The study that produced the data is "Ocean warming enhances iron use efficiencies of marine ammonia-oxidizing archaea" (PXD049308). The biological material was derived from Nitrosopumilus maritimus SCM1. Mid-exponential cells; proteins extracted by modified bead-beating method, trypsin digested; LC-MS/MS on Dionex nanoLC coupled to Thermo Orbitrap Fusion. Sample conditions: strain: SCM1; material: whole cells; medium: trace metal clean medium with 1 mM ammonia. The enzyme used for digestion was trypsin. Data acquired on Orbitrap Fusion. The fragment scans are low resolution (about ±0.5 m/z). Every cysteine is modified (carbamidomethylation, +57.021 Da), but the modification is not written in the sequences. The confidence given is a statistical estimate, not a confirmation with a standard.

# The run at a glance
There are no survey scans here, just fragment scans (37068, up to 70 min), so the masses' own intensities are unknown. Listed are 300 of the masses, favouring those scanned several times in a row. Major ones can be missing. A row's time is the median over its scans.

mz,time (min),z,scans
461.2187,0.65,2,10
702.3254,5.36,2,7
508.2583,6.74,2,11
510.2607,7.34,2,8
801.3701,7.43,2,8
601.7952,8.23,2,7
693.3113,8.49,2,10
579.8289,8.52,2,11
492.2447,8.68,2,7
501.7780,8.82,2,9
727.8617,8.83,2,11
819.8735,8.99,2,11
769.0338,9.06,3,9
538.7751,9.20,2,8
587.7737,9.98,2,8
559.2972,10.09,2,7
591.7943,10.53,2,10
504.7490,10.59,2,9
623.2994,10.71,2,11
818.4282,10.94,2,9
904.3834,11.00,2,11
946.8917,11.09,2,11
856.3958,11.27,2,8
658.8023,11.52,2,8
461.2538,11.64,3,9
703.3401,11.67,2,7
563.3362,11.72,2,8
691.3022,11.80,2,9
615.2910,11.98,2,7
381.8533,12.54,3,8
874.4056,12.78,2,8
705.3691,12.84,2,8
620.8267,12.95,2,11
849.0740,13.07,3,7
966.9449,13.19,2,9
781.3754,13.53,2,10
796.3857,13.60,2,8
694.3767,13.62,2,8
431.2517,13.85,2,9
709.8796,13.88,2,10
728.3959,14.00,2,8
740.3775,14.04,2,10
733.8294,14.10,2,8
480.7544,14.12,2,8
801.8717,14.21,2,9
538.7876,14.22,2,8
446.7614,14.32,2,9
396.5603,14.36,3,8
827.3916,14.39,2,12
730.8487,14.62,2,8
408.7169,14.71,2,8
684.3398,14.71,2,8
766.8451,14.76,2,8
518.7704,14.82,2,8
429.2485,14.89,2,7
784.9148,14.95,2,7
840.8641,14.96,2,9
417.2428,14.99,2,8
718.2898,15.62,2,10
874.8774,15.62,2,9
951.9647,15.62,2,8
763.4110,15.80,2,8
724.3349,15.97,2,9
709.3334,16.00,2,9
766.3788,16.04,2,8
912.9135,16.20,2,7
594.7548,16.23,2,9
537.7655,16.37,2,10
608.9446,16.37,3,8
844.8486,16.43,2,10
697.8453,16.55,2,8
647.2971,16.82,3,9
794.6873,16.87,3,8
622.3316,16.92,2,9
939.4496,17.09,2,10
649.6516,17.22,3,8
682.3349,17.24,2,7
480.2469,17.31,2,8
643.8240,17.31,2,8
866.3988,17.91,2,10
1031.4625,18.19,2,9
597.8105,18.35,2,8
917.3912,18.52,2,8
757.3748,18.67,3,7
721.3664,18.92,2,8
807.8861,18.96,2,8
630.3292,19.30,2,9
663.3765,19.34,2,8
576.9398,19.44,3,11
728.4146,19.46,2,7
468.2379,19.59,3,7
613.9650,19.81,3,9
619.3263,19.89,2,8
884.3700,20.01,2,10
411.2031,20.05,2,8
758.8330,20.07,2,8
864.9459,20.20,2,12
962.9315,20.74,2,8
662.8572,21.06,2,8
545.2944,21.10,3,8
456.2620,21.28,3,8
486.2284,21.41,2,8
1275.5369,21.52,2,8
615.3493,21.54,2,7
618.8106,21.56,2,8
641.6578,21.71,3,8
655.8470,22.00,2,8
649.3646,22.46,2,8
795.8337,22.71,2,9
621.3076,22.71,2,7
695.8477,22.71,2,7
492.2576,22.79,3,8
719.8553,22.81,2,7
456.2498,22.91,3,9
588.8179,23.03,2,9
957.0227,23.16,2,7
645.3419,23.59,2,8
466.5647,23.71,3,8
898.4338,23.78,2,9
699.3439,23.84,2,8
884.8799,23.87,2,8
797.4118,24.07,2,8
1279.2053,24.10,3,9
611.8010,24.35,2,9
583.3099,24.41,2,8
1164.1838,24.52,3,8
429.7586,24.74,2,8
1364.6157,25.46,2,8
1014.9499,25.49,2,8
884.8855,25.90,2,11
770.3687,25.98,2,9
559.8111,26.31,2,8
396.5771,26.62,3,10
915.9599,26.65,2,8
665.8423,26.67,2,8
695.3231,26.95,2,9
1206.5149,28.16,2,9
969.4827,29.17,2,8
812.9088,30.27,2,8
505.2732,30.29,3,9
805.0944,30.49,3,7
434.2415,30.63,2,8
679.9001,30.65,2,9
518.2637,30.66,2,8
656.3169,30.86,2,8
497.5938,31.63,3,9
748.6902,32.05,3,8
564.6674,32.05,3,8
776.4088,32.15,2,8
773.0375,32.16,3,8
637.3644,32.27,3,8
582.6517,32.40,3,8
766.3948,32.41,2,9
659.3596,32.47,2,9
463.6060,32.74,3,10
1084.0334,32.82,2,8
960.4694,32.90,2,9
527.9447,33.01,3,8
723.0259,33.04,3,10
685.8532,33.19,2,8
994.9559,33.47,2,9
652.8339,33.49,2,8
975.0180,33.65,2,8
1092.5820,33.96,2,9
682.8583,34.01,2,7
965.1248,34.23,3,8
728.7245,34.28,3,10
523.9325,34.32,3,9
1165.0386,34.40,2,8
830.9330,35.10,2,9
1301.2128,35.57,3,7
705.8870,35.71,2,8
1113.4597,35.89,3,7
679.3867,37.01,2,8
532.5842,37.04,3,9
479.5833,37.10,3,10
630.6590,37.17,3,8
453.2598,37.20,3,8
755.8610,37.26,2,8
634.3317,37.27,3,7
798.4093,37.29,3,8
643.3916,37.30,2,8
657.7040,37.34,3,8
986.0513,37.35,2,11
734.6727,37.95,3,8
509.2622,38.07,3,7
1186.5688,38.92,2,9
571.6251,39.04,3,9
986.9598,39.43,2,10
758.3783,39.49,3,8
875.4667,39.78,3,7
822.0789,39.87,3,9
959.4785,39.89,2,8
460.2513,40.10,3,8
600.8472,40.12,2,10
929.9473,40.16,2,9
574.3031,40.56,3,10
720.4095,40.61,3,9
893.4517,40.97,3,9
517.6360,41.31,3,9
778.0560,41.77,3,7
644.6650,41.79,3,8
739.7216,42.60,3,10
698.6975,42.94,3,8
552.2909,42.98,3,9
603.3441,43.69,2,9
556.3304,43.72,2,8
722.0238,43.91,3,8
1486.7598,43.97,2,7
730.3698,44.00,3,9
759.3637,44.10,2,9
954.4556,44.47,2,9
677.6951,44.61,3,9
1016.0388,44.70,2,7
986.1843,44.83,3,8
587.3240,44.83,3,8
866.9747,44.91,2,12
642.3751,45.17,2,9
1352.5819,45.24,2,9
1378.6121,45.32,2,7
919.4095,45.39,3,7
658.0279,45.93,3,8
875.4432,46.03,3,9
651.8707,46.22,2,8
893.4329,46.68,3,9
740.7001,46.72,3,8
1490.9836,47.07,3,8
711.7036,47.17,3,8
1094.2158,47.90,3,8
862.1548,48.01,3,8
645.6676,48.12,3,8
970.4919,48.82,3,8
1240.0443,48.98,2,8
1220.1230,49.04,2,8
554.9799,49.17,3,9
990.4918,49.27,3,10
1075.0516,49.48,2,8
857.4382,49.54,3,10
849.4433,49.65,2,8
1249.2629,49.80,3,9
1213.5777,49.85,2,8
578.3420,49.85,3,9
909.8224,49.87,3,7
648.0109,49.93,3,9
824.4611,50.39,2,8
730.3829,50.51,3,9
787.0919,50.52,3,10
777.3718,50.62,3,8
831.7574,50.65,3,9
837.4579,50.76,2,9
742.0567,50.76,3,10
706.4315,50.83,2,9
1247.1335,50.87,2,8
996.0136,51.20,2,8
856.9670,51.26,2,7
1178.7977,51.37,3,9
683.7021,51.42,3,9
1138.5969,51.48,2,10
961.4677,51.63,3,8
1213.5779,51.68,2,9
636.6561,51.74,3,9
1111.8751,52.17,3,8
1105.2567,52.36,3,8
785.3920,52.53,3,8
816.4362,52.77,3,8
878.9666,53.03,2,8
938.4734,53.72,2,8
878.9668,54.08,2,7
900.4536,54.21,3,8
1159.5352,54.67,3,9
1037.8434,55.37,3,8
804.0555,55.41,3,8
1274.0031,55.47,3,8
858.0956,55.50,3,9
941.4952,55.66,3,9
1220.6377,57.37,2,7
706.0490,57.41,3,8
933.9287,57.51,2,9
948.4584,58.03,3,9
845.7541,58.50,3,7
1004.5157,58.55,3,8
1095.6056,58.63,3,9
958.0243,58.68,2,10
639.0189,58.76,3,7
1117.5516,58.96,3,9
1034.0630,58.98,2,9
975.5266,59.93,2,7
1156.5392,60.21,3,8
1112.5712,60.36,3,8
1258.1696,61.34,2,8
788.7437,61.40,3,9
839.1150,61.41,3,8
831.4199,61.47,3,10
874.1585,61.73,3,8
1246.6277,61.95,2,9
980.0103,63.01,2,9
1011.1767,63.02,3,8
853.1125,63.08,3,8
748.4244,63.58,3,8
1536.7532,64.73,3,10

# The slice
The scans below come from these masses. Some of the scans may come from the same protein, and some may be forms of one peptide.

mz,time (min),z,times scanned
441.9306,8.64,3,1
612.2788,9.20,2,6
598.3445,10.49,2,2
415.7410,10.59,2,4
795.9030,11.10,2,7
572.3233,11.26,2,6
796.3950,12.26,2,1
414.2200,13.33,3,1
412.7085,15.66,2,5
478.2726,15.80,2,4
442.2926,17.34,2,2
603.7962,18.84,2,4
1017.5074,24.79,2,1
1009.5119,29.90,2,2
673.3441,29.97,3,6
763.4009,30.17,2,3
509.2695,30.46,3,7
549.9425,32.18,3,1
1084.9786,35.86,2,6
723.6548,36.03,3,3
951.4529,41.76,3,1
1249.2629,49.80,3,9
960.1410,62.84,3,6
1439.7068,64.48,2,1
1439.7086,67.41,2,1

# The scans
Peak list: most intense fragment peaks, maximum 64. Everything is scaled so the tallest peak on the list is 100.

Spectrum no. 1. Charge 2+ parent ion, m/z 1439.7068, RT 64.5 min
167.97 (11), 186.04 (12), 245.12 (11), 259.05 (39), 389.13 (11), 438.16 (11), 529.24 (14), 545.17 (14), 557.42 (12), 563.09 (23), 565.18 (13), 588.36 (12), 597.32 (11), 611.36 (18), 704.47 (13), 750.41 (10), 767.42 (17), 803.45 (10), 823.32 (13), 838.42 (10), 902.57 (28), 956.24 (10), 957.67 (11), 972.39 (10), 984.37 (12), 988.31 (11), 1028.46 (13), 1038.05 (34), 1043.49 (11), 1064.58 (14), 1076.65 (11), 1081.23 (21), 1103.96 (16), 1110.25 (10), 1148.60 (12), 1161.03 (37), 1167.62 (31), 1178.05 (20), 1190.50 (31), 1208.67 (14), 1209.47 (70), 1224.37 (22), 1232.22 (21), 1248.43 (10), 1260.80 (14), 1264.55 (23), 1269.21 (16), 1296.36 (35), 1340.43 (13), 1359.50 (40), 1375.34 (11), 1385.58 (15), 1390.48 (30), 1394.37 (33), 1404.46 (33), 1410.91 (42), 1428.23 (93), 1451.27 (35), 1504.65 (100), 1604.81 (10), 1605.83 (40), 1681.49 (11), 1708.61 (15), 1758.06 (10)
Best hit: LGPVAFFSQSGTMGISMLESADTFGLSK, low
From: 3-hydroxypropionate--CoA ligase [ADP-forming] (Nmar_1309, A9A2G6), if the peptide is right
Peak annotations: 438.16: b_5; 557.42: a_6; 704.47: a_7; 767.42: y_7; 838.42: y_8; 957.67: y_19-H2O^2; 1167.62: y_11; 1385.58: y_13

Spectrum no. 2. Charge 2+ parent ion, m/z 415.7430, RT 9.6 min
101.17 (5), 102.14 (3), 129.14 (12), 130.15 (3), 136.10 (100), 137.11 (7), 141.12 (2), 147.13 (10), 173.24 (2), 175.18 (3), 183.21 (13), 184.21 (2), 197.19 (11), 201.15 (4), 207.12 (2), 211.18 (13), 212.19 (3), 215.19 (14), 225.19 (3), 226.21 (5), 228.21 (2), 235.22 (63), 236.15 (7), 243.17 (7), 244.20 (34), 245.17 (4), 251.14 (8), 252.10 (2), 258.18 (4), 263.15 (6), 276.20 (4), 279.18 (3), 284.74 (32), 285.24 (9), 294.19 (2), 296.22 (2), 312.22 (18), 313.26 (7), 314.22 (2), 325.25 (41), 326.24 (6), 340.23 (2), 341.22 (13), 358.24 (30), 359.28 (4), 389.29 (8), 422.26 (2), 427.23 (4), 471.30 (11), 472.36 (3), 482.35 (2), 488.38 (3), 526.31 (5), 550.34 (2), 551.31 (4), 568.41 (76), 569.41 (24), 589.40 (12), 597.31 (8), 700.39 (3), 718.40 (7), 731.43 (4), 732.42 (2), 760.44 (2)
Best hit: VYPINPK, high
From: 3-hydroxypropionate--CoA ligase [ADP-forming] (Nmar_1309, A9A2G6)
Peak annotations: 129.14: y_1-H2O; 136.10: imm. Y; 147.13: y_1; 226.21: y_2-H2O; 235.22: a_2; 244.20: y_2; 263.15: b_2; 284.74: y_5^2; 340.23: y_3-H2O; 341.22: y_3-NH3; 358.24: y_3; 359.28: y_3 13C; 471.30: y_4; 472.36: y_4 13C; 550.34: y_5-H2O; 551.31: y_5-NH3; 568.41: y_5; 569.41: y_5 13C; 731.43: y_6; 732.42: y_6 13C

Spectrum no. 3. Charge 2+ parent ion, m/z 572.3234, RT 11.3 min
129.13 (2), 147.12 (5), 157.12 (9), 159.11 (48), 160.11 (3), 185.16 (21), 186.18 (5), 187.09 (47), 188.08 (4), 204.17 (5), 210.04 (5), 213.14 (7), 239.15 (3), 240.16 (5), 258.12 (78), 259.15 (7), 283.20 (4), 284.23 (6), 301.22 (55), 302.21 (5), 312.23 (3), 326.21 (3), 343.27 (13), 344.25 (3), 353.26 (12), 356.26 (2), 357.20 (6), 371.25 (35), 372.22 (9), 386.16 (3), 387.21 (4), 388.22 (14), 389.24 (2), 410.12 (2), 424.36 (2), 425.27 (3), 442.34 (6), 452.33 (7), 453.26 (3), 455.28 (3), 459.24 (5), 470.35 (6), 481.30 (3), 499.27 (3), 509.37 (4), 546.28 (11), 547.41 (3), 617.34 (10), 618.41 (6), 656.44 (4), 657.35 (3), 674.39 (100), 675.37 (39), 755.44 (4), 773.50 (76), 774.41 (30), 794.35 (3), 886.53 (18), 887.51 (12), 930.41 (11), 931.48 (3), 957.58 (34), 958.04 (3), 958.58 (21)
Best hit: SVALVGASASPGK, high
From: 3-hydroxypropionate--CoA ligase [ADP-forming] (Nmar_1309, A9A2G6)
Peak annotations: 129.13: y_1-H2O; 147.12: y_1; 159.11: a_2; 187.09: b_2; 204.17: y_2; 240.16: b_3-H2O; 258.12: b_3; 283.20: y_3-H2O; 284.23: y_3-NH3; 301.22: y_3; 343.27: a_4; 353.26: b_4-H2O; 371.25: b_4; 372.22: b_4 13C; 387.21: y_9^2; 388.22: y_4; 389.24: y_4 13C; 452.33: b_5-H2O; 459.24: y_5; 470.35: b_5; 509.37: b_6-H2O; 546.28: y_6; 547.41: y_6 13C; 617.34: y_7; 656.44: y_8-H2O; 674.39: y_8; 675.37: y_8 13C; 755.44: y_9-H2O; 773.50: y_9; 774.41: y_9 13C; 886.53: y_10; 887.51: y_10 13C; 957.58: y_11

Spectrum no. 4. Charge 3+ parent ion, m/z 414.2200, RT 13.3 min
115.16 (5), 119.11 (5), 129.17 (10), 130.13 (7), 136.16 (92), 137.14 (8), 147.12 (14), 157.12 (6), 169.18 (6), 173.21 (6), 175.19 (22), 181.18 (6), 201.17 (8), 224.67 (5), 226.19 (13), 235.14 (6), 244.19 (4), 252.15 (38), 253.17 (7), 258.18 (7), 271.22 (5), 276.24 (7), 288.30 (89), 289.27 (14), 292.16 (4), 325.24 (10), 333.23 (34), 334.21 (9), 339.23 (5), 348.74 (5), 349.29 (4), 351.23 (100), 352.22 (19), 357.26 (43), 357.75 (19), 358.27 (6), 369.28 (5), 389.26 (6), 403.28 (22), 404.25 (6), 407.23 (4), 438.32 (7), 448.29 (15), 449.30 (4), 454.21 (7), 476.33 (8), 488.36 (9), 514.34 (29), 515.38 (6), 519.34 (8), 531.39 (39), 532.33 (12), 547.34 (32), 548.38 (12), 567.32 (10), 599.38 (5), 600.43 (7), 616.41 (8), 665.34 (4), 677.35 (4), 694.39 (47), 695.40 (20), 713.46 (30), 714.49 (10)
Best hit: HNVPVYQDLR, high
From: 3-hydroxypropionate--CoA ligase [ADP-forming] (Nmar_1309, A9A2G6)
Peak annotations: 136.16: imm. Y; 157.12: y_1-H2O; 175.19: y_1; 224.67: b_4^2; 235.14: b_2-NH3; 252.15: b_2; 271.22: y_2-NH3; 288.30: y_2; 333.23: b_3-H2O; 351.23: b_3; 352.22: b_3 13C; 403.28: y_3; 404.25: y_3 13C; 448.29: b_4; 449.30: b_4 13C; 514.34: y_4-NH3; 515.38: y_4-NH3 13C; 531.39: y_4; 532.33: y_4 13C; 547.34: b_5; 548.38: b_5 13C; 694.39: y_5; 695.40: y_5 13C

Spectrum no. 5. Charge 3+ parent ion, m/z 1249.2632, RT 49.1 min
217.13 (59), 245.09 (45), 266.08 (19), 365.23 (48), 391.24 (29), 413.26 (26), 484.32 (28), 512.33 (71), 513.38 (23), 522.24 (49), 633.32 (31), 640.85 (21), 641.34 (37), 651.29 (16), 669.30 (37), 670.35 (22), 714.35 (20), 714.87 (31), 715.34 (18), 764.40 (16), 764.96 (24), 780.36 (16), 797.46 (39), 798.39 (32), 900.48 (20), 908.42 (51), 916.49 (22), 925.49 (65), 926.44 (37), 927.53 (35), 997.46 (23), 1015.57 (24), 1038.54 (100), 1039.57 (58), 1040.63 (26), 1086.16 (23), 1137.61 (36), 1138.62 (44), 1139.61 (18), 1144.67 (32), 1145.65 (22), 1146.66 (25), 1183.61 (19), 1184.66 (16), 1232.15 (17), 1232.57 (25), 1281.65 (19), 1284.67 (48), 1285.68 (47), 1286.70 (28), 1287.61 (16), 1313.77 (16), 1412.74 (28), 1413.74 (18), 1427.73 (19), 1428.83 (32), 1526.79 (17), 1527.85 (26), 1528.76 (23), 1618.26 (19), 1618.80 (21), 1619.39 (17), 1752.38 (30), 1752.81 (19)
Best hit: FPPAVPIHNGNPADVGGGATADDYQFVIQQFMDEK, fairly high
From: 3-hydroxypropionate--CoA ligase [ADP-forming] (Nmar_1309, A9A2G6)
Peak annotations: 217.13: a_2; 245.09: b_2; 391.24: y_3; 413.26: b_4; 484.32: a_5; 512.33: b_5; 513.38: b_5 13C; 522.24: y_4; 651.29: y_5-H2O; 669.30: y_5; 714.35: b_14^2; 780.36: y_6-NH3; 797.46: y_6; 908.42: y_7-NH3; 925.49: y_7; 926.44: y_7 13C; 1038.54: y_8; 1039.57: y_8 13C; 1086.16: b_23^2; 1137.61: y_9; 1144.67: b_11; 1145.65: b_11 13C; 1284.67: y_10; 1285.68: y_10 13C; 1412.74: y_11; 1413.74: y_11 13C; 1427.73: b_14; 1526.79: b_15

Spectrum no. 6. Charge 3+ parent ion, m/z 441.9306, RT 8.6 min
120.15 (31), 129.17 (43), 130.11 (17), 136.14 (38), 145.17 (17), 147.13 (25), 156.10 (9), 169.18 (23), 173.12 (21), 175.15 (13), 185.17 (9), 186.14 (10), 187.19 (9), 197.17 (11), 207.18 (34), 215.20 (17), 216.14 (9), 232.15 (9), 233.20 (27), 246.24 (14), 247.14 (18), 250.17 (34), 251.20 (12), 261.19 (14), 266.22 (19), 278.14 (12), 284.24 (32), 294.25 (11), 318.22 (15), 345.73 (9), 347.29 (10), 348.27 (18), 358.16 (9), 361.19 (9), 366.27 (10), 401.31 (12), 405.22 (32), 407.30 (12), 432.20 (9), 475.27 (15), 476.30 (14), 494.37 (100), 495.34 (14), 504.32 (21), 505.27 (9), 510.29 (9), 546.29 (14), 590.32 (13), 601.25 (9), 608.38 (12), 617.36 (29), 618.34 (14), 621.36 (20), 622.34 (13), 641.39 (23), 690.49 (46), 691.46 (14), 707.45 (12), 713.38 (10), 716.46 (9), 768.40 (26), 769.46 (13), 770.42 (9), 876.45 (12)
Best hit: KGVHSVVIVSGGGK, high
From: 3-hydroxypropionate--CoA ligase [ADP-forming] (Nmar_1309, A9A2G6)
Peak annotations: 129.17: y_1-H2O; 147.13: y_1; 186.14: b_2; 261.19: y_3; 318.22: y_4; 405.22: y_5; 504.32: y_6; 505.27: y_6 13C; 590.32: b_6-H2O; 608.38: b_6; 617.36: y_7; 618.34: y_7 13C; 707.45: b_7; 716.46: y_8

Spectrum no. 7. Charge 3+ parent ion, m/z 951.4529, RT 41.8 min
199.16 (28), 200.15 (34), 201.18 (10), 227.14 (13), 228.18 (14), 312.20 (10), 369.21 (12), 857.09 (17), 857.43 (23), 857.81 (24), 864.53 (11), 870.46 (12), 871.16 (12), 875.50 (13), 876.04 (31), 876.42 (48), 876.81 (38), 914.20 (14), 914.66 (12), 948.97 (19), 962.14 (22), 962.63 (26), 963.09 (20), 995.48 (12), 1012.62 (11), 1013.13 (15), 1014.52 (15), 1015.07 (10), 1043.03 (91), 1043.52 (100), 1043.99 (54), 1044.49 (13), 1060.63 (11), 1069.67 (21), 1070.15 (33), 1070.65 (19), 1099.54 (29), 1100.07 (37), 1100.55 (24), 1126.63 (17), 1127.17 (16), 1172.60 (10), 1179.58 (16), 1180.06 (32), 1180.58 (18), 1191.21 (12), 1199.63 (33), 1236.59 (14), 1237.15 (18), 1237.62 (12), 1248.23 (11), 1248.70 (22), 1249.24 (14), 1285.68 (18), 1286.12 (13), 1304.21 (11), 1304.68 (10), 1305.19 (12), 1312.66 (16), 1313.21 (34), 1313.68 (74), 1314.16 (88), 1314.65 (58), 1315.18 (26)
Best hit: IIGPNCIGMFNAANRLDCAFQGQER, fairly high
From: 3-hydroxypropionate--CoA ligase [ADP-forming] (Nmar_1309, A9A2G6)
Peak annotations: 199.16: a_2; 227.14: b_2; 875.50: y_15^2; 876.42: y_23^3; 948.97: y_16^2; 995.48: y_8; 1014.52: y_17^2; 1043.03: y_18^2; 1099.54: y_19^2; 1179.58: y_20^2; 1199.63: b_11-H2O; 1236.59: y_21^2; 1313.68: y_23^2

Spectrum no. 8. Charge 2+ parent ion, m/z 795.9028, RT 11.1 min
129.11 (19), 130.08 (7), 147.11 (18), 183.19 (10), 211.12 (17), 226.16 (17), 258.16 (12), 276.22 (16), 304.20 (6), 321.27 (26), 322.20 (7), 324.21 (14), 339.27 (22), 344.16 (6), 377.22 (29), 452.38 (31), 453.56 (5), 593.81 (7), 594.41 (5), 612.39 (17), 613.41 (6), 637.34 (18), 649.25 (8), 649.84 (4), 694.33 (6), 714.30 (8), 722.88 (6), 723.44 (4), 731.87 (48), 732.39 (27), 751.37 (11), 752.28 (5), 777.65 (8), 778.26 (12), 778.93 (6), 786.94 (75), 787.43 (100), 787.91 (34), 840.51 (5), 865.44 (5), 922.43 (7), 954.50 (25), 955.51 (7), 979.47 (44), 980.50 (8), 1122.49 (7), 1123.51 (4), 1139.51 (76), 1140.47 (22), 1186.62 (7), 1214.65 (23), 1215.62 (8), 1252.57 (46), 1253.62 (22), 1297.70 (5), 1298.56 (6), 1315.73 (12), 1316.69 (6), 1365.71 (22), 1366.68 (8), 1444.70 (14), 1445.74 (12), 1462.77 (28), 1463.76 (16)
Best hit: KPLLCGGNGGPYTEK, high
From: 3-hydroxypropionate--CoA ligase [ADP-forming] (Nmar_1309, A9A2G6)
Peak annotations: 129.11: y_1-H2O; 147.11: y_1; 226.16: b_2; 258.16: y_2-H2O; 276.22: y_2; 321.27: b_3-H2O; 339.27: b_3; 377.22: y_3; 452.38: b_4; 453.56: b_4 13C; 594.41: b_5-H2O; 612.39: b_5; 613.41: b_5 13C; 637.34: y_5; 694.33: y_6; 731.87: y_14^2; 751.37: y_7; 752.28: y_7 13C; 786.94: p-H2O^2; 840.51: b_8; 865.44: y_8; 922.43: y_9; 954.50: b_10; 955.51: b_10 13C; 979.47: y_10; 980.50: y_10 13C; 1122.49: y_11-NH3; 1123.51: y_11-NH3 13C; 1139.51: y_11; 1140.47: y_11 13C; 1186.62: a_12; 1214.65: b_12; 1215.62: b_12 13C; 1252.57: y_12; 1253.62: y_12 13C; 1297.70: b_13-H2O; 1298.56: b_13-NH3; 1315.73: b_13; 1316.69: b_13 13C; 1365.71: y_13; 1366.68: y_13 13C; 1444.70: b_14; 1462.77: y_14; 1463.76: y_14 13C

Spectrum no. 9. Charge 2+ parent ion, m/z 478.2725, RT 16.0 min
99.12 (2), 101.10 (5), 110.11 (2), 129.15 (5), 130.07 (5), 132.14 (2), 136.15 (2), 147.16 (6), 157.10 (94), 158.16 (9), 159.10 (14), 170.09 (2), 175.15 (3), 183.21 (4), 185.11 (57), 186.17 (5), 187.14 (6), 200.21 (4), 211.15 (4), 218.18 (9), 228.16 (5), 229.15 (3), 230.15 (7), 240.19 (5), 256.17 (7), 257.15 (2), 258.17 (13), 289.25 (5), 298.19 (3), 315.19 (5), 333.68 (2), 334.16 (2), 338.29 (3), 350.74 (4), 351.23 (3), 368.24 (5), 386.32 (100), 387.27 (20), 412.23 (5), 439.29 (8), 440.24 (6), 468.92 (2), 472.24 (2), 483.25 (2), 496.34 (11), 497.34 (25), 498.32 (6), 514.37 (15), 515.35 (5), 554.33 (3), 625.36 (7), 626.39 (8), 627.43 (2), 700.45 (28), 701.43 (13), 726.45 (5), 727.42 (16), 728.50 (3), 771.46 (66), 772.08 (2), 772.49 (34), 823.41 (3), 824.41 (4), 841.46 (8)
Best hit: ALAWQPAAK, high
From: 3-hydroxypropionate--CoA ligase [ADP-forming] (Nmar_1309, A9A2G6)
Peak annotations: 129.15: y_1-H2O; 147.16: y_1; 157.10: a_2; 159.10: imm. W; 185.11: b_2; 200.21: y_2-H2O; 218.18: y_2; 228.16: a_3; 256.17: b_3; 289.25: y_3; 350.74: y_6^2; 368.24: y_4-H2O; 386.32: y_4; 387.27: y_4 13C; 496.34: y_5-H2O; 497.34: y_5-NH3; 498.32: y_5-NH3 13C; 514.37: y_5; 515.35: y_5 13C; 700.45: y_6; 701.43: y_6 13C; 771.46: y_7

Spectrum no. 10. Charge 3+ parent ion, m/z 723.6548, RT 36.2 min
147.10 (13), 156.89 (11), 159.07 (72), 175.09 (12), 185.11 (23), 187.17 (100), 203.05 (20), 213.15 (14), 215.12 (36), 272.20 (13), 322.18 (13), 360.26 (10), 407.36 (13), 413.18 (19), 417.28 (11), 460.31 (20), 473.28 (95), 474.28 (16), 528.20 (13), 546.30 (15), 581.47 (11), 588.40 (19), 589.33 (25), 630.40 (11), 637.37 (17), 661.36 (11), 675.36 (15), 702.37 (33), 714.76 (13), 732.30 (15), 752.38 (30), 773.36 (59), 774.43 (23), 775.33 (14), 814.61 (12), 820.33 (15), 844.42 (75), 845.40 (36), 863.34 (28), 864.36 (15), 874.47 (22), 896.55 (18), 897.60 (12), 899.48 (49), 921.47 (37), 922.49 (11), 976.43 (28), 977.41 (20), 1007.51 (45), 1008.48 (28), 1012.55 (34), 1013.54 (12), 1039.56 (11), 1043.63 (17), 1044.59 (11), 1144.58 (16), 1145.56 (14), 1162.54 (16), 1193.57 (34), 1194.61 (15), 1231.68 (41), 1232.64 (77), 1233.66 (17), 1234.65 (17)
Best hit: SDVDEADMIWYAANDPQTK, high
From: 3-hydroxypropionate--CoA ligase [ADP-forming] (Nmar_1309, A9A2G6)
Peak annotations: 147.10: y_1; 159.07: imm. W; 175.09: a_2; 185.11: b_2-H2O; 203.05: b_2; 417.28: b_4; 473.28: y_4; 474.28: y_4 13C; 528.20: b_5-H2O; 546.30: b_5; 588.40: y_5; 702.37: y_6; 732.30: b_7; 773.36: y_7; 774.43: y_7 13C; 844.42: y_8; 845.40: y_8 13C; 863.34: b_8; 864.36: b_8 13C; 976.43: b_9; 977.41: b_9 13C; 1007.51: y_9; 1008.48: y_9 13C; 1162.54: b_10; 1193.57: y_10; 1194.61: y_10 13C

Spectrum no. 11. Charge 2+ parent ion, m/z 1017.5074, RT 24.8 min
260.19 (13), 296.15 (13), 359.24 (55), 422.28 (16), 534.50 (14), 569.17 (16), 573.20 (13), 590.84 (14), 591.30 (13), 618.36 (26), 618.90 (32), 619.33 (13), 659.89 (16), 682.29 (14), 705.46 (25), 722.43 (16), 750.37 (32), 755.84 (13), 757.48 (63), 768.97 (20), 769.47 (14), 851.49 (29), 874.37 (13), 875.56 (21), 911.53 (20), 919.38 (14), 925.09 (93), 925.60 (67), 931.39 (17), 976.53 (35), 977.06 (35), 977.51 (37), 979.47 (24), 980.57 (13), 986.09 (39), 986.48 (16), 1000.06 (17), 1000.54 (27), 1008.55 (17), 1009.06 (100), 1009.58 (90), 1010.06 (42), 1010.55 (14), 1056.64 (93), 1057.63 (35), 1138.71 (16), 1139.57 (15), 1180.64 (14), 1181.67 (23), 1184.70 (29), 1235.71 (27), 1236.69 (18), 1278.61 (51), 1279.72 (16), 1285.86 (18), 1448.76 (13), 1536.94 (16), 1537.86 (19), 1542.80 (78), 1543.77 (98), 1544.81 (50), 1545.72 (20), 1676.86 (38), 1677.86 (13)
Best hit: QAASHTGSLGGSNAIIM[+15.9949]GAFK, fairly high
From: 3-hydroxypropionate--CoA ligase [ADP-forming] (Nmar_1309, A9A2G6)
Peak annotations: 422.28: y_4; 534.50: y_10^2; 569.17: y_5; 591.30: y_12^2; 682.29: y_6; 722.43: b_8-H2O; 1008.55: p-H2O^2; 1181.67: y_12; 1448.76: b_16-NH3; 1676.86: y_17; 1677.86: y_17 13C

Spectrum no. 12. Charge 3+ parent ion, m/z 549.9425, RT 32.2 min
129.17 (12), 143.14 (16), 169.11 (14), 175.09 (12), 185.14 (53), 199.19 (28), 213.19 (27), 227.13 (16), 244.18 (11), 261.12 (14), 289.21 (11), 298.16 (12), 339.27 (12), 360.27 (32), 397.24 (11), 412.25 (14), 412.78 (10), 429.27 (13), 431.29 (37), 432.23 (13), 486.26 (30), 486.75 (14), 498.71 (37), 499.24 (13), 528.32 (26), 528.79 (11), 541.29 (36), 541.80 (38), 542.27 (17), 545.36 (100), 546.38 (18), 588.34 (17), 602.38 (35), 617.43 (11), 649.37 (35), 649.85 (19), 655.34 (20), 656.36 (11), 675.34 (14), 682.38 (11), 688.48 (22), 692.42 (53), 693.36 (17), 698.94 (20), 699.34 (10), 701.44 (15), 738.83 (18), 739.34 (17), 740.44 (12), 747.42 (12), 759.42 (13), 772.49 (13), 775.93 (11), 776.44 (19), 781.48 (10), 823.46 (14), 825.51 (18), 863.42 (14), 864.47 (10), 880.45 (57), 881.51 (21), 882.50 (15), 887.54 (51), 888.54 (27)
Best hit: IIGPNCIGMFNAANR, high
From: 3-hydroxypropionate--CoA ligase [ADP-forming] (Nmar_1309, A9A2G6)
Peak annotations: 175.09: y_1; 199.19: a_2; 227.13: b_2; 289.21: y_2; 360.27: y_3; 412.25: y_7^2; 431.29: y_4; 432.23: y_4 13C; 528.32: y_5-NH3; 545.36: y_5; 546.38: y_5 13C; 655.34: b_6; 656.36: b_6 13C; 675.34: y_6-NH3; 692.42: y_6; 693.36: y_6 13C; 823.46: y_7; 825.51: b_8; 880.45: y_8; 881.51: y_8 13C

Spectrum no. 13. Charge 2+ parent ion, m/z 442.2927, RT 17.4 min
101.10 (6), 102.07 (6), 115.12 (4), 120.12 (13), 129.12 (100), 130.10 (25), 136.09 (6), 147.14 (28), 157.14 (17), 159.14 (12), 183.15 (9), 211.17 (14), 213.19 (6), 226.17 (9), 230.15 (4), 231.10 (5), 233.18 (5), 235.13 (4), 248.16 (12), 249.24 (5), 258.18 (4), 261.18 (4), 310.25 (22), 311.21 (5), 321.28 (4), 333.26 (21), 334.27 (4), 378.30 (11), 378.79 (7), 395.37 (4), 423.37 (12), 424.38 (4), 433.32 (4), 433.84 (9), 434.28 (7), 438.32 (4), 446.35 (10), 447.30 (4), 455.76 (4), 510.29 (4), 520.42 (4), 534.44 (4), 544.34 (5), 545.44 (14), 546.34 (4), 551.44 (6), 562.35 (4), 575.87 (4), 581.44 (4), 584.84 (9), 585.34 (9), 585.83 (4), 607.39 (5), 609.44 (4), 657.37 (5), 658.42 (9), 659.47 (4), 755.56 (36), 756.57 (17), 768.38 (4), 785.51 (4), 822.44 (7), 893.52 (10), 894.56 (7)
Best hit: KPIVIWK, high
From: 3-hydroxypropionate--CoA ligase [ADP-forming] (Nmar_1309, A9A2G6)
Peak annotations: 101.10: a_1; 129.12: y_1-H2O; 147.14: y_1; 159.14: imm. W; 226.17: b_2; 321.28: b_3-H2O; 333.26: y_2; 378.30: y_6^2; 433.32: p-H2O^2; 438.32: b_4; 446.35: y_3; 534.44: b_5-NH3; 545.44: y_4; 546.34: y_4 13C; 551.44: b_5; 658.42: y_5; 659.47: y_5 13C; 755.56: y_6; 756.57: y_6 13C

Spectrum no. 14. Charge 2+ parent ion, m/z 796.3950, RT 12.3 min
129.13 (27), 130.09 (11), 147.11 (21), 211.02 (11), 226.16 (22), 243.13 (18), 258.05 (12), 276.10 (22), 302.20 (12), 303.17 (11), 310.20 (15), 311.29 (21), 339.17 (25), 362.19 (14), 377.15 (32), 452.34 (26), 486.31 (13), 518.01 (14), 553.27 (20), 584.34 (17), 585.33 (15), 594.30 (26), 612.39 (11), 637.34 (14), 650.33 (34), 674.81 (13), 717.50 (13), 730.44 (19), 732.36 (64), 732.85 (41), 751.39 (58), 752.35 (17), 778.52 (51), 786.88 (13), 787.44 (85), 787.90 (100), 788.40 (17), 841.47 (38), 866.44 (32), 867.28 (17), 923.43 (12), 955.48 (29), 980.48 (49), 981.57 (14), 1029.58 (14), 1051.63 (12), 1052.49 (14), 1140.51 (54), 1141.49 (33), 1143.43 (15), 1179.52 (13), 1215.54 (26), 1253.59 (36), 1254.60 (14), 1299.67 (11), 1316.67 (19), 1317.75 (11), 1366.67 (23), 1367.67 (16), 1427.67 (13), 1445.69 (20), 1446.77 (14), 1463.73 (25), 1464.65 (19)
Against scan 8, the neutral mass is about 0.98 Da heavier. Recurring here: that scan's b_4, b_5, y_1, y_2, y_3, y_5, y_7 and y_14^2.
Best hit: KPLLCGGN[+0.9840]GGPYTEK, high
From: 3-hydroxypropionate--CoA ligase [ADP-forming] (Nmar_1309, A9A2G6)
Peak annotations: 129.13: y_1-H2O; 147.11: y_1; 226.16: b_2; 276.10: y_2; 311.29: a_3; 339.17: b_3; 377.15: y_3; 452.34: b_4; 584.34: a_5; 594.30: b_5-H2O; 612.39: b_5; 637.34: y_5; 732.36: y_14^2; 751.39: y_7; 752.35: y_7 13C; 787.44: p-H2O^2; 841.47: b_8; 866.44: y_8; 867.28: y_8 13C; 923.43: y_9; 955.48: b_10; 980.48: y_10; 981.57: y_10 13C; 1052.49: b_11; 1140.51: y_11; 1141.49: y_11 13C; 1215.54: b_12; 1253.59: y_12; 1254.60: y_12 13C; 1299.67: b_13-NH3; 1316.67: b_13; 1317.75: b_13 13C; 1366.67: y_13; 1367.67: y_13 13C; 1427.67: b_14-H2O; 1445.69: b_14; 1446.77: b_14 13C; 1463.73: y_14; 1464.65: y_14 13C

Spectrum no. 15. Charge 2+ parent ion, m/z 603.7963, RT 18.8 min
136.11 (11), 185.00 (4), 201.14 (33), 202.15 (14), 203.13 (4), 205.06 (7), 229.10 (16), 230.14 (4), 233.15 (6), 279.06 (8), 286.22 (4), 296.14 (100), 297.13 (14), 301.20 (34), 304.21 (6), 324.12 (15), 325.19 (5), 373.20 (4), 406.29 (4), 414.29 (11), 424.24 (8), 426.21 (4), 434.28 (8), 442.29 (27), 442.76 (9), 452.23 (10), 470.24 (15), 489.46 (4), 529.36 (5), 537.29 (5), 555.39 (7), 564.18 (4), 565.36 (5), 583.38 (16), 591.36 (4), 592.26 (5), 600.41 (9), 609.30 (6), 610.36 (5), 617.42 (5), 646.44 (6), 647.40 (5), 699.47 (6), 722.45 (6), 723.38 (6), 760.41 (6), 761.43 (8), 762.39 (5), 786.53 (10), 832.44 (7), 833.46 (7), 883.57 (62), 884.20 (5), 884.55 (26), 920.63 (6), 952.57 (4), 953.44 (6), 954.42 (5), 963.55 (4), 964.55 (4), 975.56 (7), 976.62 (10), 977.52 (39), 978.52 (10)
Best hit: CYPSVADIPGK, high
From: 3-hydroxypropionate--CoA ligase [ADP-forming] (Nmar_1309, A9A2G6)
Peak annotations: 136.11: imm. Y; 296.14: a_2; 301.20: y_3; 324.12: b_2; 414.29: y_4; 442.29: y_9^2; 529.36: y_5; 583.38: y_6-NH3; 600.41: y_6; 699.47: y_7; 786.53: y_8; 883.57: y_9

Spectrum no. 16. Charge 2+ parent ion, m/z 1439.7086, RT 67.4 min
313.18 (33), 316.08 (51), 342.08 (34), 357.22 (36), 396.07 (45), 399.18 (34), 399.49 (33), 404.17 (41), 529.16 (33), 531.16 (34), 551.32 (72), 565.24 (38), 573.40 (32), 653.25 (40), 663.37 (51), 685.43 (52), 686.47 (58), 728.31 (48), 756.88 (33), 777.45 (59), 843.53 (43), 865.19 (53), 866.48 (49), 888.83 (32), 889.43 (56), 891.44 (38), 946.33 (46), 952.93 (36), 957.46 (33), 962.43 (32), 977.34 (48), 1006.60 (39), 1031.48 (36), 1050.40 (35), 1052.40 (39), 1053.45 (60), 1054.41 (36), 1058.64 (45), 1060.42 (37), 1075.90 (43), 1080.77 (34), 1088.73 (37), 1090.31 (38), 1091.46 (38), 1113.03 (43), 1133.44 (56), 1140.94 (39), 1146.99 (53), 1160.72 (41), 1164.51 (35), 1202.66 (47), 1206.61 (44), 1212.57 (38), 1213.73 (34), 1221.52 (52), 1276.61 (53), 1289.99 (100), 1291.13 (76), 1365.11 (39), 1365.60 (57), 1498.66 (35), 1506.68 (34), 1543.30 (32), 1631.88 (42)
Best hit: LGPVAFFSQSGTMGISMLESADTFGLSK, fairly high
From: 3-hydroxypropionate--CoA ligase [ADP-forming] (Nmar_1309, A9A2G6)
Peak annotations: 404.17: y_4; 551.32: y_5; 1498.66: y_14

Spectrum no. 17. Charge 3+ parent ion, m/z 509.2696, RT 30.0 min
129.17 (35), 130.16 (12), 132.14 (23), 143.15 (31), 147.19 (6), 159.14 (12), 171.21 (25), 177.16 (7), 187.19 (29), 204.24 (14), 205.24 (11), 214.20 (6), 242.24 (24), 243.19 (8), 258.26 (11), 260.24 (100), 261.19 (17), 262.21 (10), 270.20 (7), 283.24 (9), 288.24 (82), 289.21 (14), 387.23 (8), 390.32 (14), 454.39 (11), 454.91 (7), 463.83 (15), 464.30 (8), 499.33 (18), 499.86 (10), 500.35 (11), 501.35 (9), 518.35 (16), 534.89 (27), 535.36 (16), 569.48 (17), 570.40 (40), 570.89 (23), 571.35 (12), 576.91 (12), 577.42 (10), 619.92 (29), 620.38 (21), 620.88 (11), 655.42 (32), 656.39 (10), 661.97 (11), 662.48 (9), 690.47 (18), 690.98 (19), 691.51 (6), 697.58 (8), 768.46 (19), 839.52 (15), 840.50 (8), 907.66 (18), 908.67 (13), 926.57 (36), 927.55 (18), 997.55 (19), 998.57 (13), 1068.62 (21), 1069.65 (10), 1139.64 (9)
Best hit: TWVAAASALHQWGK, high
From: 3-hydroxypropionate--CoA ligase [ADP-forming] (Nmar_1309, A9A2G6)
Peak annotations: 129.17: y_1-H2O; 147.19: y_1; 159.14: imm. W; 187.19: y_2-NH3; 204.24: y_2; 260.24: a_2; 270.20: b_2-H2O; 288.24: b_2; 387.23: b_3; 390.32: y_3; 454.91: y_8-H2O^2; 463.83: y_8^2; 499.33: y_9^2; 518.35: y_4; 534.89: y_10^2; 570.40: y_11^2; 619.92: y_12^2; 655.42: y_5; 656.39: y_5 13C; 661.97: b_12^2; 690.47: b_13^2; 768.46: y_6; 839.52: y_7; 840.50: y_7 13C; 926.57: y_8; 927.55: y_8 13C; 997.55: y_9; 998.57: y_9 13C; 1068.62: y_10; 1069.65: y_10 13C; 1139.64: y_11

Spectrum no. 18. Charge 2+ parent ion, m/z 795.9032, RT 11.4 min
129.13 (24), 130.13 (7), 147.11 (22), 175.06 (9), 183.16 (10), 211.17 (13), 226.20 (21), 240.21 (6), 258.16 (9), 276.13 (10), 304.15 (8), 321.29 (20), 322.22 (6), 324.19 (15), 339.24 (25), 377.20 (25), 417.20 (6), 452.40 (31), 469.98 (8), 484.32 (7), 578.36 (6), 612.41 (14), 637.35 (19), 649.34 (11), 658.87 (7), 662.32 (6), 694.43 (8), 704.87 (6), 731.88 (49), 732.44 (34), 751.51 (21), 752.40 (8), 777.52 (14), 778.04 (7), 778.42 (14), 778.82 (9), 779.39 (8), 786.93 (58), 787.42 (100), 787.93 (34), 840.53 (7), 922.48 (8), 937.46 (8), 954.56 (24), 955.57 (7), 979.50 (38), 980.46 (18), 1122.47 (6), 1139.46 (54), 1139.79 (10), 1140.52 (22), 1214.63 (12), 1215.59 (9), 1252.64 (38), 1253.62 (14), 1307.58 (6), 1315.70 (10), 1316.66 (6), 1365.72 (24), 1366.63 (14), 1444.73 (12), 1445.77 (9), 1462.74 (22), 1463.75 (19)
The same precursor as scan 8 and at about the same time. Recurring here: that scan's y_7, y_9, y_10, y_11, y_12, y_13, y_14 and y_14^2.
Best hit: KPLLCGGNGGPYTEK, high
From: 3-hydroxypropionate--CoA ligase [ADP-forming] (Nmar_1309, A9A2G6)
Peak annotations: 129.13: y_1-H2O; 147.11: y_1; 226.20: b_2; 258.16: y_2-H2O; 276.13: y_2; 321.29: b_3-H2O; 339.24: b_3; 377.20: y_3; 452.40: b_4; 612.41: b_5; 637.35: y_5; 694.43: y_6; 731.88: y_14^2; 751.51: y_7; 752.40: y_7 13C; 786.93: p-H2O^2; 840.53: b_8; 922.48: y_9; 937.46: b_10-NH3; 954.56: b_10; 955.57: b_10 13C; 979.50: y_10; 980.46: y_10 13C; 1122.47: y_11-NH3; 1139.46: y_11; 1214.63: b_12; 1215.59: b_12 13C; 1252.64: y_12; 1253.62: y_12 13C; 1315.70: b_13; 1316.66: b_13 13C; 1365.72: y_13; 1366.63: y_13 13C; 1444.73: b_14; 1445.77: b_14 13C; 1462.74: y_14; 1463.75: y_14 13C

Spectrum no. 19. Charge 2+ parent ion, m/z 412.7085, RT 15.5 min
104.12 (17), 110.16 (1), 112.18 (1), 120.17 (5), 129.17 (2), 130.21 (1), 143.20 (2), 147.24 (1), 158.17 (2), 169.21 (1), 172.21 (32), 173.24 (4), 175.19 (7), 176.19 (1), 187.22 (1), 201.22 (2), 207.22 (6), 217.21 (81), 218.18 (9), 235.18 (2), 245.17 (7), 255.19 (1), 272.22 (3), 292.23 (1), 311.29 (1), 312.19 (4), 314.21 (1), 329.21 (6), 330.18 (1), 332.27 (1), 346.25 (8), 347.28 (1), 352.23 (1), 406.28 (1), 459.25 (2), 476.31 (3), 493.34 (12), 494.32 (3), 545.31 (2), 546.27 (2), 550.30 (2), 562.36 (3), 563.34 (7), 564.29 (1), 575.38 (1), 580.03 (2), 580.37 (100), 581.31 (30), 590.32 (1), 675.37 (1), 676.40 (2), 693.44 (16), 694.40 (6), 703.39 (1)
Best hit: MISFGNR, high
From: 3-hydroxypropionate--CoA ligase [ADP-forming] (Nmar_1309, A9A2G6)
Peak annotations: 120.17: imm. F; 158.17: y_1-NH3; 175.19: y_1; 217.21: a_2; 245.17: b_2; 272.22: y_2-NH3; 329.21: y_3-NH3; 346.25: y_3; 476.31: y_4-NH3; 493.34: y_4; 494.32: y_4 13C; 562.36: y_5-H2O; 563.34: y_5-NH3; 564.29: y_5-NH3 13C; 580.37: y_5; 581.31: y_5 13C; 693.44: y_6; 694.40: y_6 13C

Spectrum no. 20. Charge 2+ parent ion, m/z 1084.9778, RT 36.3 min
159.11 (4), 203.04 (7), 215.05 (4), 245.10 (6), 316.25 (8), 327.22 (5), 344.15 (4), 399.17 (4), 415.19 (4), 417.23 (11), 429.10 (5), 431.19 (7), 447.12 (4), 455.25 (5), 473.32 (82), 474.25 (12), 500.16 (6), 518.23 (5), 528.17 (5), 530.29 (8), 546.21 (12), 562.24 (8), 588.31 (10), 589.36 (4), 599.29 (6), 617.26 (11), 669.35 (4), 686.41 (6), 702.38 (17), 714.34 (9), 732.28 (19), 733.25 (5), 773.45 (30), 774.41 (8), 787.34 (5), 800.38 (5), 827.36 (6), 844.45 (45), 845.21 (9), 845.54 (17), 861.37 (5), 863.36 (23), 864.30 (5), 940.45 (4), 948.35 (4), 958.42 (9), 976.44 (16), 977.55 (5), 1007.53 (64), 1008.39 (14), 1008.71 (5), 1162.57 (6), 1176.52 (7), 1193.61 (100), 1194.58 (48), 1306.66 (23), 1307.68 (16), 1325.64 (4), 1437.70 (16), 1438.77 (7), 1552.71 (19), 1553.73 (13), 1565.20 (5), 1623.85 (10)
The same neutral mass as scan 10, at another charge and at about the same time. Recurring here: that scan's b_10, y_4, y_5, y_6, y_7, y_8, y_9 and y_10.
Best hit: SDVDEADMIWYAANDPQTK, high
From: 3-hydroxypropionate--CoA ligase [ADP-forming] (Nmar_1309, A9A2G6)
Peak annotations: 159.11: imm. W; 203.04: b_2; 399.17: b_4-H2O; 417.23: b_4; 455.25: y_4-H2O; 473.32: y_4; 474.25: y_4 13C; 518.23: a_5; 528.17: b_5-H2O; 546.21: b_5; 588.31: y_5; 599.29: b_6-H2O; 617.26: b_6; 702.38: y_6; 714.34: b_7-H2O; 732.28: b_7; 733.25: b_7 13C; 773.45: y_7; 774.41: y_7 13C; 827.36: y_8-NH3; 844.45: y_8; 863.36: b_8; 864.30: b_8 13C; 948.35: a_9; 958.42: b_9-H2O; 976.44: b_9; 977.55: b_9 13C; 1007.53: y_9; 1008.39: y_9 13C; 1162.57: b_10; 1176.52: y_10-NH3; 1193.61: y_10; 1194.58: y_10 13C; 1306.66: y_11; 1307.68: y_11 13C; 1325.64: b_11; 1437.70: y_12; 1438.77: y_12 13C; 1552.71: y_13; 1553.73: y_13 13C; 1623.85: y_14

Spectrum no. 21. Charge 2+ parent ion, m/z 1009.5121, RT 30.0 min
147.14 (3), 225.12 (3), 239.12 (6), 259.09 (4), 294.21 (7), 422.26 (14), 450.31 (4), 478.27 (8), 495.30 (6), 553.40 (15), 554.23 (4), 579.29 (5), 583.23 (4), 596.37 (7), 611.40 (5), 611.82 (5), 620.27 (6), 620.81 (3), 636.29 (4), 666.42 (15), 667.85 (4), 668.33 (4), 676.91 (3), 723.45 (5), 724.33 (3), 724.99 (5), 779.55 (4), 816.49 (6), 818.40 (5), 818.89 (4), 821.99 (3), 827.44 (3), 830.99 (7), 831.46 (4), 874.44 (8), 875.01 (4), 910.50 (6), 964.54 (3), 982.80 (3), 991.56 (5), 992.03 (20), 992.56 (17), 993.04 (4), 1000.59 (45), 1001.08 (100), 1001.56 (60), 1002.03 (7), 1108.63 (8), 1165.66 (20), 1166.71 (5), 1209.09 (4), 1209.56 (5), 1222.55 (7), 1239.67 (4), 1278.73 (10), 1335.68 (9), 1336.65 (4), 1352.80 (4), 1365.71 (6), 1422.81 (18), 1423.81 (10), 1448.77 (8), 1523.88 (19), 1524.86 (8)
Compared with scan 11, the neutral mass is about 15.99 Da lighter. Shared peaks include that scan's y_4. Shifted by that mass: scan 11's y_5 to 553.40, y_6 to 666.42, y_12 to 1165.66.
Best hit: QAASHTGSLGGSNAIIMGAFK, high
From: 3-hydroxypropionate--CoA ligase [ADP-forming] (Nmar_1309, A9A2G6)
Peak annotations: 147.14: y_1; 294.21: y_2; 422.26: y_4; 478.27: b_5-NH3; 495.30: b_5; 553.40: y_5; 554.23: y_5 13C; 579.29: b_6-NH3; 596.37: b_6; 636.29: b_7-NH3; 666.42: y_6; 723.45: b_8-NH3; 779.55: y_7; 830.99: y_17^2; 874.44: y_18^2; 910.50: b_10; 964.54: y_9; 1000.59: p-H2O^2; 1108.63: y_11; 1165.66: y_12; 1166.71: y_12 13C; 1222.55: b_14-NH3; 1239.67: b_14; 1278.73: y_13; 1335.68: b_15-NH3; 1336.65: b_15-NH3 13C; 1352.80: b_15; 1365.71: y_14; 1422.81: y_15; 1423.81: y_15 13C; 1448.77: b_16-NH3; 1523.88: y_16; 1524.86: y_16 13C

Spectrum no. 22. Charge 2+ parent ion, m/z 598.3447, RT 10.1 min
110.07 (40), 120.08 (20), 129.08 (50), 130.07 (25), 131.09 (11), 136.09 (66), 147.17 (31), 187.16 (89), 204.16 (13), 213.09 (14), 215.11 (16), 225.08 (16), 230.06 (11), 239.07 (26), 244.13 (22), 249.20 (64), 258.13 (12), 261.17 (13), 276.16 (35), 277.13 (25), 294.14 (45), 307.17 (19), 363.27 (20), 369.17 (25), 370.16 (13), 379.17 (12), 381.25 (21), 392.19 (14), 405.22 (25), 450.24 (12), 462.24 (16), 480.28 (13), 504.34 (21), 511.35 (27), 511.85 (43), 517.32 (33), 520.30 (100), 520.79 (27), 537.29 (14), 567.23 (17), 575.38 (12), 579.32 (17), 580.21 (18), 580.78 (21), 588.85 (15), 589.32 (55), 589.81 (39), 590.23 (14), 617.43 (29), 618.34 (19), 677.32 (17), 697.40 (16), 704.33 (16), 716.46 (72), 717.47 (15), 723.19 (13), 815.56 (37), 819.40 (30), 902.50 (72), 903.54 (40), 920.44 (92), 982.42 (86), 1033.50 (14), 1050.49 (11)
Against scan 6, this peptide measures about 128.10 Da lighter. The peaks in common include that scan's y_1, y_3, y_5, y_6, y_7 and y_8. Moved by the same mass: that scan's b_6 to 480.28 (b_5 here), b_7 to 579.32 (b_6 here).
Best hit: GVHSVVIVSGGGK, high
From: 3-hydroxypropionate--CoA ligase [ADP-forming] (Nmar_1309, A9A2G6)
Peak annotations: 110.07: imm. H; 129.08: a_2 or y_1-H2O; 147.17: y_1; 187.16: y_2-NH3; 204.16: y_2; 244.13: y_3-NH3; 261.17: y_3; 276.16: b_3-H2O; 294.14: b_3; 363.27: b_4-H2O; 381.25: b_4; 405.22: y_5; 462.24: b_5-H2O; 480.28: b_5; 504.34: y_6; 520.30: y_11^2; 579.32: b_6; 589.32: p-H2O^2; 617.43: y_7; 716.46: y_8; 717.47: y_8 13C; 815.56: y_9; 902.50: y_10; 903.54: y_10 13C

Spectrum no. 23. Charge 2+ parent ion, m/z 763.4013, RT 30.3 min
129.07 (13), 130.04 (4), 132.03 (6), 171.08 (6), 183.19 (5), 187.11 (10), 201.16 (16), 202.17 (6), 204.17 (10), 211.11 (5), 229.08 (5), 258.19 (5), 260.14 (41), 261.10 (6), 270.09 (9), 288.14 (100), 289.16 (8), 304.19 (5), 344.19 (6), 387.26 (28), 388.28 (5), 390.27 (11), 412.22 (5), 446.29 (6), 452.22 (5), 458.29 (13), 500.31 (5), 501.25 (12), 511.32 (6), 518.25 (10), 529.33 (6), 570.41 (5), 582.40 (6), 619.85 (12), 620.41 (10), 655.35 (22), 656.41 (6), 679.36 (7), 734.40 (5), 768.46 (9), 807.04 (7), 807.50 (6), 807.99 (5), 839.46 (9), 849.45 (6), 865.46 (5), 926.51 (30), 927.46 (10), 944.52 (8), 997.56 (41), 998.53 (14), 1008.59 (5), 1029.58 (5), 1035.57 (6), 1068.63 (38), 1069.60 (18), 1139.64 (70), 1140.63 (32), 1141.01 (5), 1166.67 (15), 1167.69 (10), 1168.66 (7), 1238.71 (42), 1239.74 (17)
Same neutral mass as scan 17, in a different charge state and at about the same time. The peaks in common include that scan's y_6, y_7, y_8, y_9, y_10, y_11, y_11^2 and y_12^2.
Best hit: TWVAAASALHQWGK, high
From: 3-hydroxypropionate--CoA ligase [ADP-forming] (Nmar_1309, A9A2G6)
Peak annotations: 129.07: y_1-H2O; 187.11: y_2-NH3; 204.17: y_2; 260.14: a_2; 270.09: b_2-H2O; 288.14: b_2; 387.26: b_3; 388.28: b_3 13C; 390.27: y_3; 458.29: b_4; 500.31: y_4-H2O; 501.25: y_4-NH3 or a_5; 511.32: b_5-H2O; 518.25: y_4; 529.33: b_5; 570.41: y_11^2; 582.40: b_6-H2O; 619.85: y_12^2; 655.35: y_5; 656.41: y_5 13C; 768.46: y_6; 839.46: y_7; 926.51: y_8; 927.46: y_8 13C; 997.56: y_9; 998.53: y_9 13C; 1008.59: b_10; 1068.63: y_10; 1069.60: y_10 13C; 1139.64: y_11; 1140.63: y_11 13C; 1238.71: y_12; 1239.74: y_12 13C

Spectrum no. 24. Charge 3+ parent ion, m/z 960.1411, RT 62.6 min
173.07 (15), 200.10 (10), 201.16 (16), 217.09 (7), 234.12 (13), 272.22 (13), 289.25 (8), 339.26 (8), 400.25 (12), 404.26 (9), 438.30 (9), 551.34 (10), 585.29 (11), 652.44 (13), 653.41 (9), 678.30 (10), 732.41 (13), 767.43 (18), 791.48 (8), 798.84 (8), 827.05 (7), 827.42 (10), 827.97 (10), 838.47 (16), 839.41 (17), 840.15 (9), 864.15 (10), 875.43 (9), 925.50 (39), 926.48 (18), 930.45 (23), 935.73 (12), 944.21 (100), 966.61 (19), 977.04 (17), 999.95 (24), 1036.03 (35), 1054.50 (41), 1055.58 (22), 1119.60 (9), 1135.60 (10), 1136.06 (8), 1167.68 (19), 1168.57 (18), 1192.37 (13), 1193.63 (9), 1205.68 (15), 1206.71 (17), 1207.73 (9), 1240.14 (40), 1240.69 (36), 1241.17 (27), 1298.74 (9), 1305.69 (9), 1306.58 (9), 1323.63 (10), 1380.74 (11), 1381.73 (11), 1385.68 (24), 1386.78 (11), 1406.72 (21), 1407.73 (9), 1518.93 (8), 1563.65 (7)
Best hit: LGPVAFFSQSGTMGISMLESADTFGLSK, high
From: 3-hydroxypropionate--CoA ligase [ADP-forming] (Nmar_1309, A9A2G6)
Peak annotations: 217.09: y_2-NH3; 234.12: y_2; 339.26: a_4; 404.26: y_4; 438.30: b_5; 551.34: y_5; 585.29: b_6; 652.44: y_6; 732.41: b_7; 767.43: y_7; 838.47: y_8; 925.50: y_9; 926.48: y_9 13C; 930.45: b_9-NH3; 966.61: y_19^2; 1054.50: y_10; 1055.58: y_10 13C; 1167.68: y_11; 1168.57: y_11 13C; 1298.74: y_12; 1305.69: b_13-H2O; 1306.58: b_13-H2O 13C; 1323.63: b_13; 1380.74: b_14; 1381.73: b_14 13C; 1385.68: y_13; 1386.78: y_13 13C; 1563.65: b_16-NH3

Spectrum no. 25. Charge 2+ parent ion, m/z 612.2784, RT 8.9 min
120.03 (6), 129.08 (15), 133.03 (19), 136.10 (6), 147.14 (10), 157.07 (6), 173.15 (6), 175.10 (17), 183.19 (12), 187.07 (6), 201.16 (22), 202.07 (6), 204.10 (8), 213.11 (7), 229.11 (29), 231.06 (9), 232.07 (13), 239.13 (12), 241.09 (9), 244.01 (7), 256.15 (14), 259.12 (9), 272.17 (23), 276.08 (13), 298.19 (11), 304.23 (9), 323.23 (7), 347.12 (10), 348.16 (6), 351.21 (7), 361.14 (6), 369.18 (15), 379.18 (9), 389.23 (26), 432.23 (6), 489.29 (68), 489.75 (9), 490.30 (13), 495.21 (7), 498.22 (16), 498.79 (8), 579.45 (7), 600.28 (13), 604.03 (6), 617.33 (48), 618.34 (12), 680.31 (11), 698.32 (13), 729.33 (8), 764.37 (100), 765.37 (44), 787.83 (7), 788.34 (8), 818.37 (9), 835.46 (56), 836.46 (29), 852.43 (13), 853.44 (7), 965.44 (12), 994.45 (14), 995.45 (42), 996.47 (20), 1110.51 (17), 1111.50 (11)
Best hit: LDCAFQGQER, high
From: 3-hydroxypropionate--CoA ligase [ADP-forming] (Nmar_1309, A9A2G6)
Peak annotations: 120.03: imm. F; 157.07: y_1-H2O; 175.10: y_1; 201.16: a_2; 229.11: b_2; 304.23: y_2; 361.14: a_3; 389.23: b_3; 489.29: y_4; 498.22: y_8^2; 600.28: y_5-NH3; 617.33: y_5; 618.34: y_5 13C; 764.37: y_6; 765.37: y_6 13C; 818.37: y_7-NH3; 835.46: y_7; 836.46: y_7 13C; 995.45: y_8; 996.47: y_8 13C; 1110.51: y_9; 1111.50: y_9 13C

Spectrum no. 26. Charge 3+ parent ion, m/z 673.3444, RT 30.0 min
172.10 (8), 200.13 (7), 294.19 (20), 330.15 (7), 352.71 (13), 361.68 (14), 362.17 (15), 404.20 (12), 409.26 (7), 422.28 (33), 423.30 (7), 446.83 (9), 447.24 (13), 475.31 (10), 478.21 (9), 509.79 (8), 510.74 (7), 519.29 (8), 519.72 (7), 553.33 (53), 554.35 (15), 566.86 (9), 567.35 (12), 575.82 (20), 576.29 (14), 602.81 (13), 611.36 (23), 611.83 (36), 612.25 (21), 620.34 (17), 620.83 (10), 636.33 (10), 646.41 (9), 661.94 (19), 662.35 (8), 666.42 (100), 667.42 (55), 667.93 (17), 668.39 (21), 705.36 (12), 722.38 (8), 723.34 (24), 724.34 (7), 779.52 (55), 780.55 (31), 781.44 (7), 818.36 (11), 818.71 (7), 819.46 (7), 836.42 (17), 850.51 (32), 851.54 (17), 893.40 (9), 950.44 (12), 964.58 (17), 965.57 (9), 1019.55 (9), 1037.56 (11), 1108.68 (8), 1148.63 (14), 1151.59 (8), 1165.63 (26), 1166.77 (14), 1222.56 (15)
The same neutral mass as scan 21, in a different charge state and at about the same time. Shared peaks include that scan's y_2, y_4, y_5, y_6, y_7, y_9, y_11 and y_12.
Best hit: QAASHTGSLGGSNAIIMGAFK, high
From: 3-hydroxypropionate--CoA ligase [ADP-forming] (Nmar_1309, A9A2G6)
Peak annotations: 172.10: a_2; 200.13: b_2; 294.19: y_2; 330.15: a_4; 404.20: y_4-H2O; 422.28: y_4; 423.30: y_4 13C; 446.83: b_10-H2O^2; 475.31: b_11-H2O^2; 478.21: b_5-NH3; 553.33: y_5; 554.35: y_5 13C; 575.82: b_13-H2O^2; 611.36: b_14-H2O^2; 620.34: b_14^2; 636.33: b_7-NH3; 666.42: y_6; 667.42: y_6 13C; 722.38: b_8-H2O; 723.34: b_8-NH3; 724.34: b_8-NH3 13C; 779.52: y_7; 780.55: y_7 13C; 836.42: b_9-NH3; 850.51: y_8; 851.54: y_8 13C; 950.44: b_11-NH3; 964.58: y_9; 965.57: y_9 13C; 1108.68: y_11; 1148.63: y_12-NH3; 1151.59: b_13-NH3; 1165.63: y_12; 1166.77: y_12 13C; 1222.56: b_14-NH3

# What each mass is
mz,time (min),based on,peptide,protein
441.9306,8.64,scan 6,KGVHSVVIVSGGGK,Nmar_1309
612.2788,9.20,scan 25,LDCAFQGQER,Nmar_1309
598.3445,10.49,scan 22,GVHSVVIVSGGGK,Nmar_1309
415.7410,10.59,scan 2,VYPINPK,Nmar_1309
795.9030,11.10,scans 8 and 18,KPLLCGGNGGPYTEK,Nmar_1309
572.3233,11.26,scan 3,SVALVGASASPGK,Nmar_1309
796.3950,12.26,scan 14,KPLLCGGN[+0.9840]GGPYTEK,Nmar_1309
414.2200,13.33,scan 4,HNVPVYQDLR,Nmar_1309
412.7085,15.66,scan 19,MISFGNR,Nmar_1309
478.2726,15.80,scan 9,ALAWQPAAK,Nmar_1309
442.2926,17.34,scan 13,KPIVIWK,Nmar_1309
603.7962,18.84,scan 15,CYPSVADIPGK,Nmar_1309
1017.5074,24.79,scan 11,QAASHTGSLGGSNAIIM[+15.9949]GAFK,Nmar_1309
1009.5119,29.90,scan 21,QAASHTGSLGGSNAIIMGAFK,Nmar_1309
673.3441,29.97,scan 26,QAASHTGSLGGSNAIIMGAFK,Nmar_1309
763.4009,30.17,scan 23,TWVAAASALHQWGK,Nmar_1309
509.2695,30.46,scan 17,TWVAAASALHQWGK,Nmar_1309
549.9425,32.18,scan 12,IIGPNCIGMFNAANR,Nmar_1309
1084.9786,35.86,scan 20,SDVDEADMIWYAANDPQTK,Nmar_1309
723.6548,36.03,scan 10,SDVDEADMIWYAANDPQTK,Nmar_1309
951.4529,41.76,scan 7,IIGPNCIGMFNAANRLDCAFQGQER,Nmar_1309
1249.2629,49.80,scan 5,FPPAVPIHNGNPADVGGGATADDYQFVIQQFMDEK,Nmar_1309
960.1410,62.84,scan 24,LGPVAFFSQSGTMGISMLESADTFGLSK,Nmar_1309
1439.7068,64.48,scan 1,LGPVAFFSQSGTMGISMLESADTFGLSK (uncertain),"Nmar_1309, if the peptide is right"
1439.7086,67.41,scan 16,LGPVAFFSQSGTMGISMLESADTFGLSK,Nmar_1309

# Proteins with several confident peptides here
- Scans 2, 3, 4, 5, 6, 7, 8, 9, 10, 11, 12, 13, 14, 15, 16, 17, 18, 19, 20, 21, 22, 23, 24, 25 and 26: 18 peptides of 3-hydroxypropionate--CoA ligase [ADP-forming] (Nmar_1309, A9A2G6). These scans cover residues 257-269, 287-293, 302-312, 335-348, 372-396, 402-455, 483-489, 499-519, 538-546, 589-623, 656-670 and 678-701 of its 705 residues. Scan 1 may belong here too.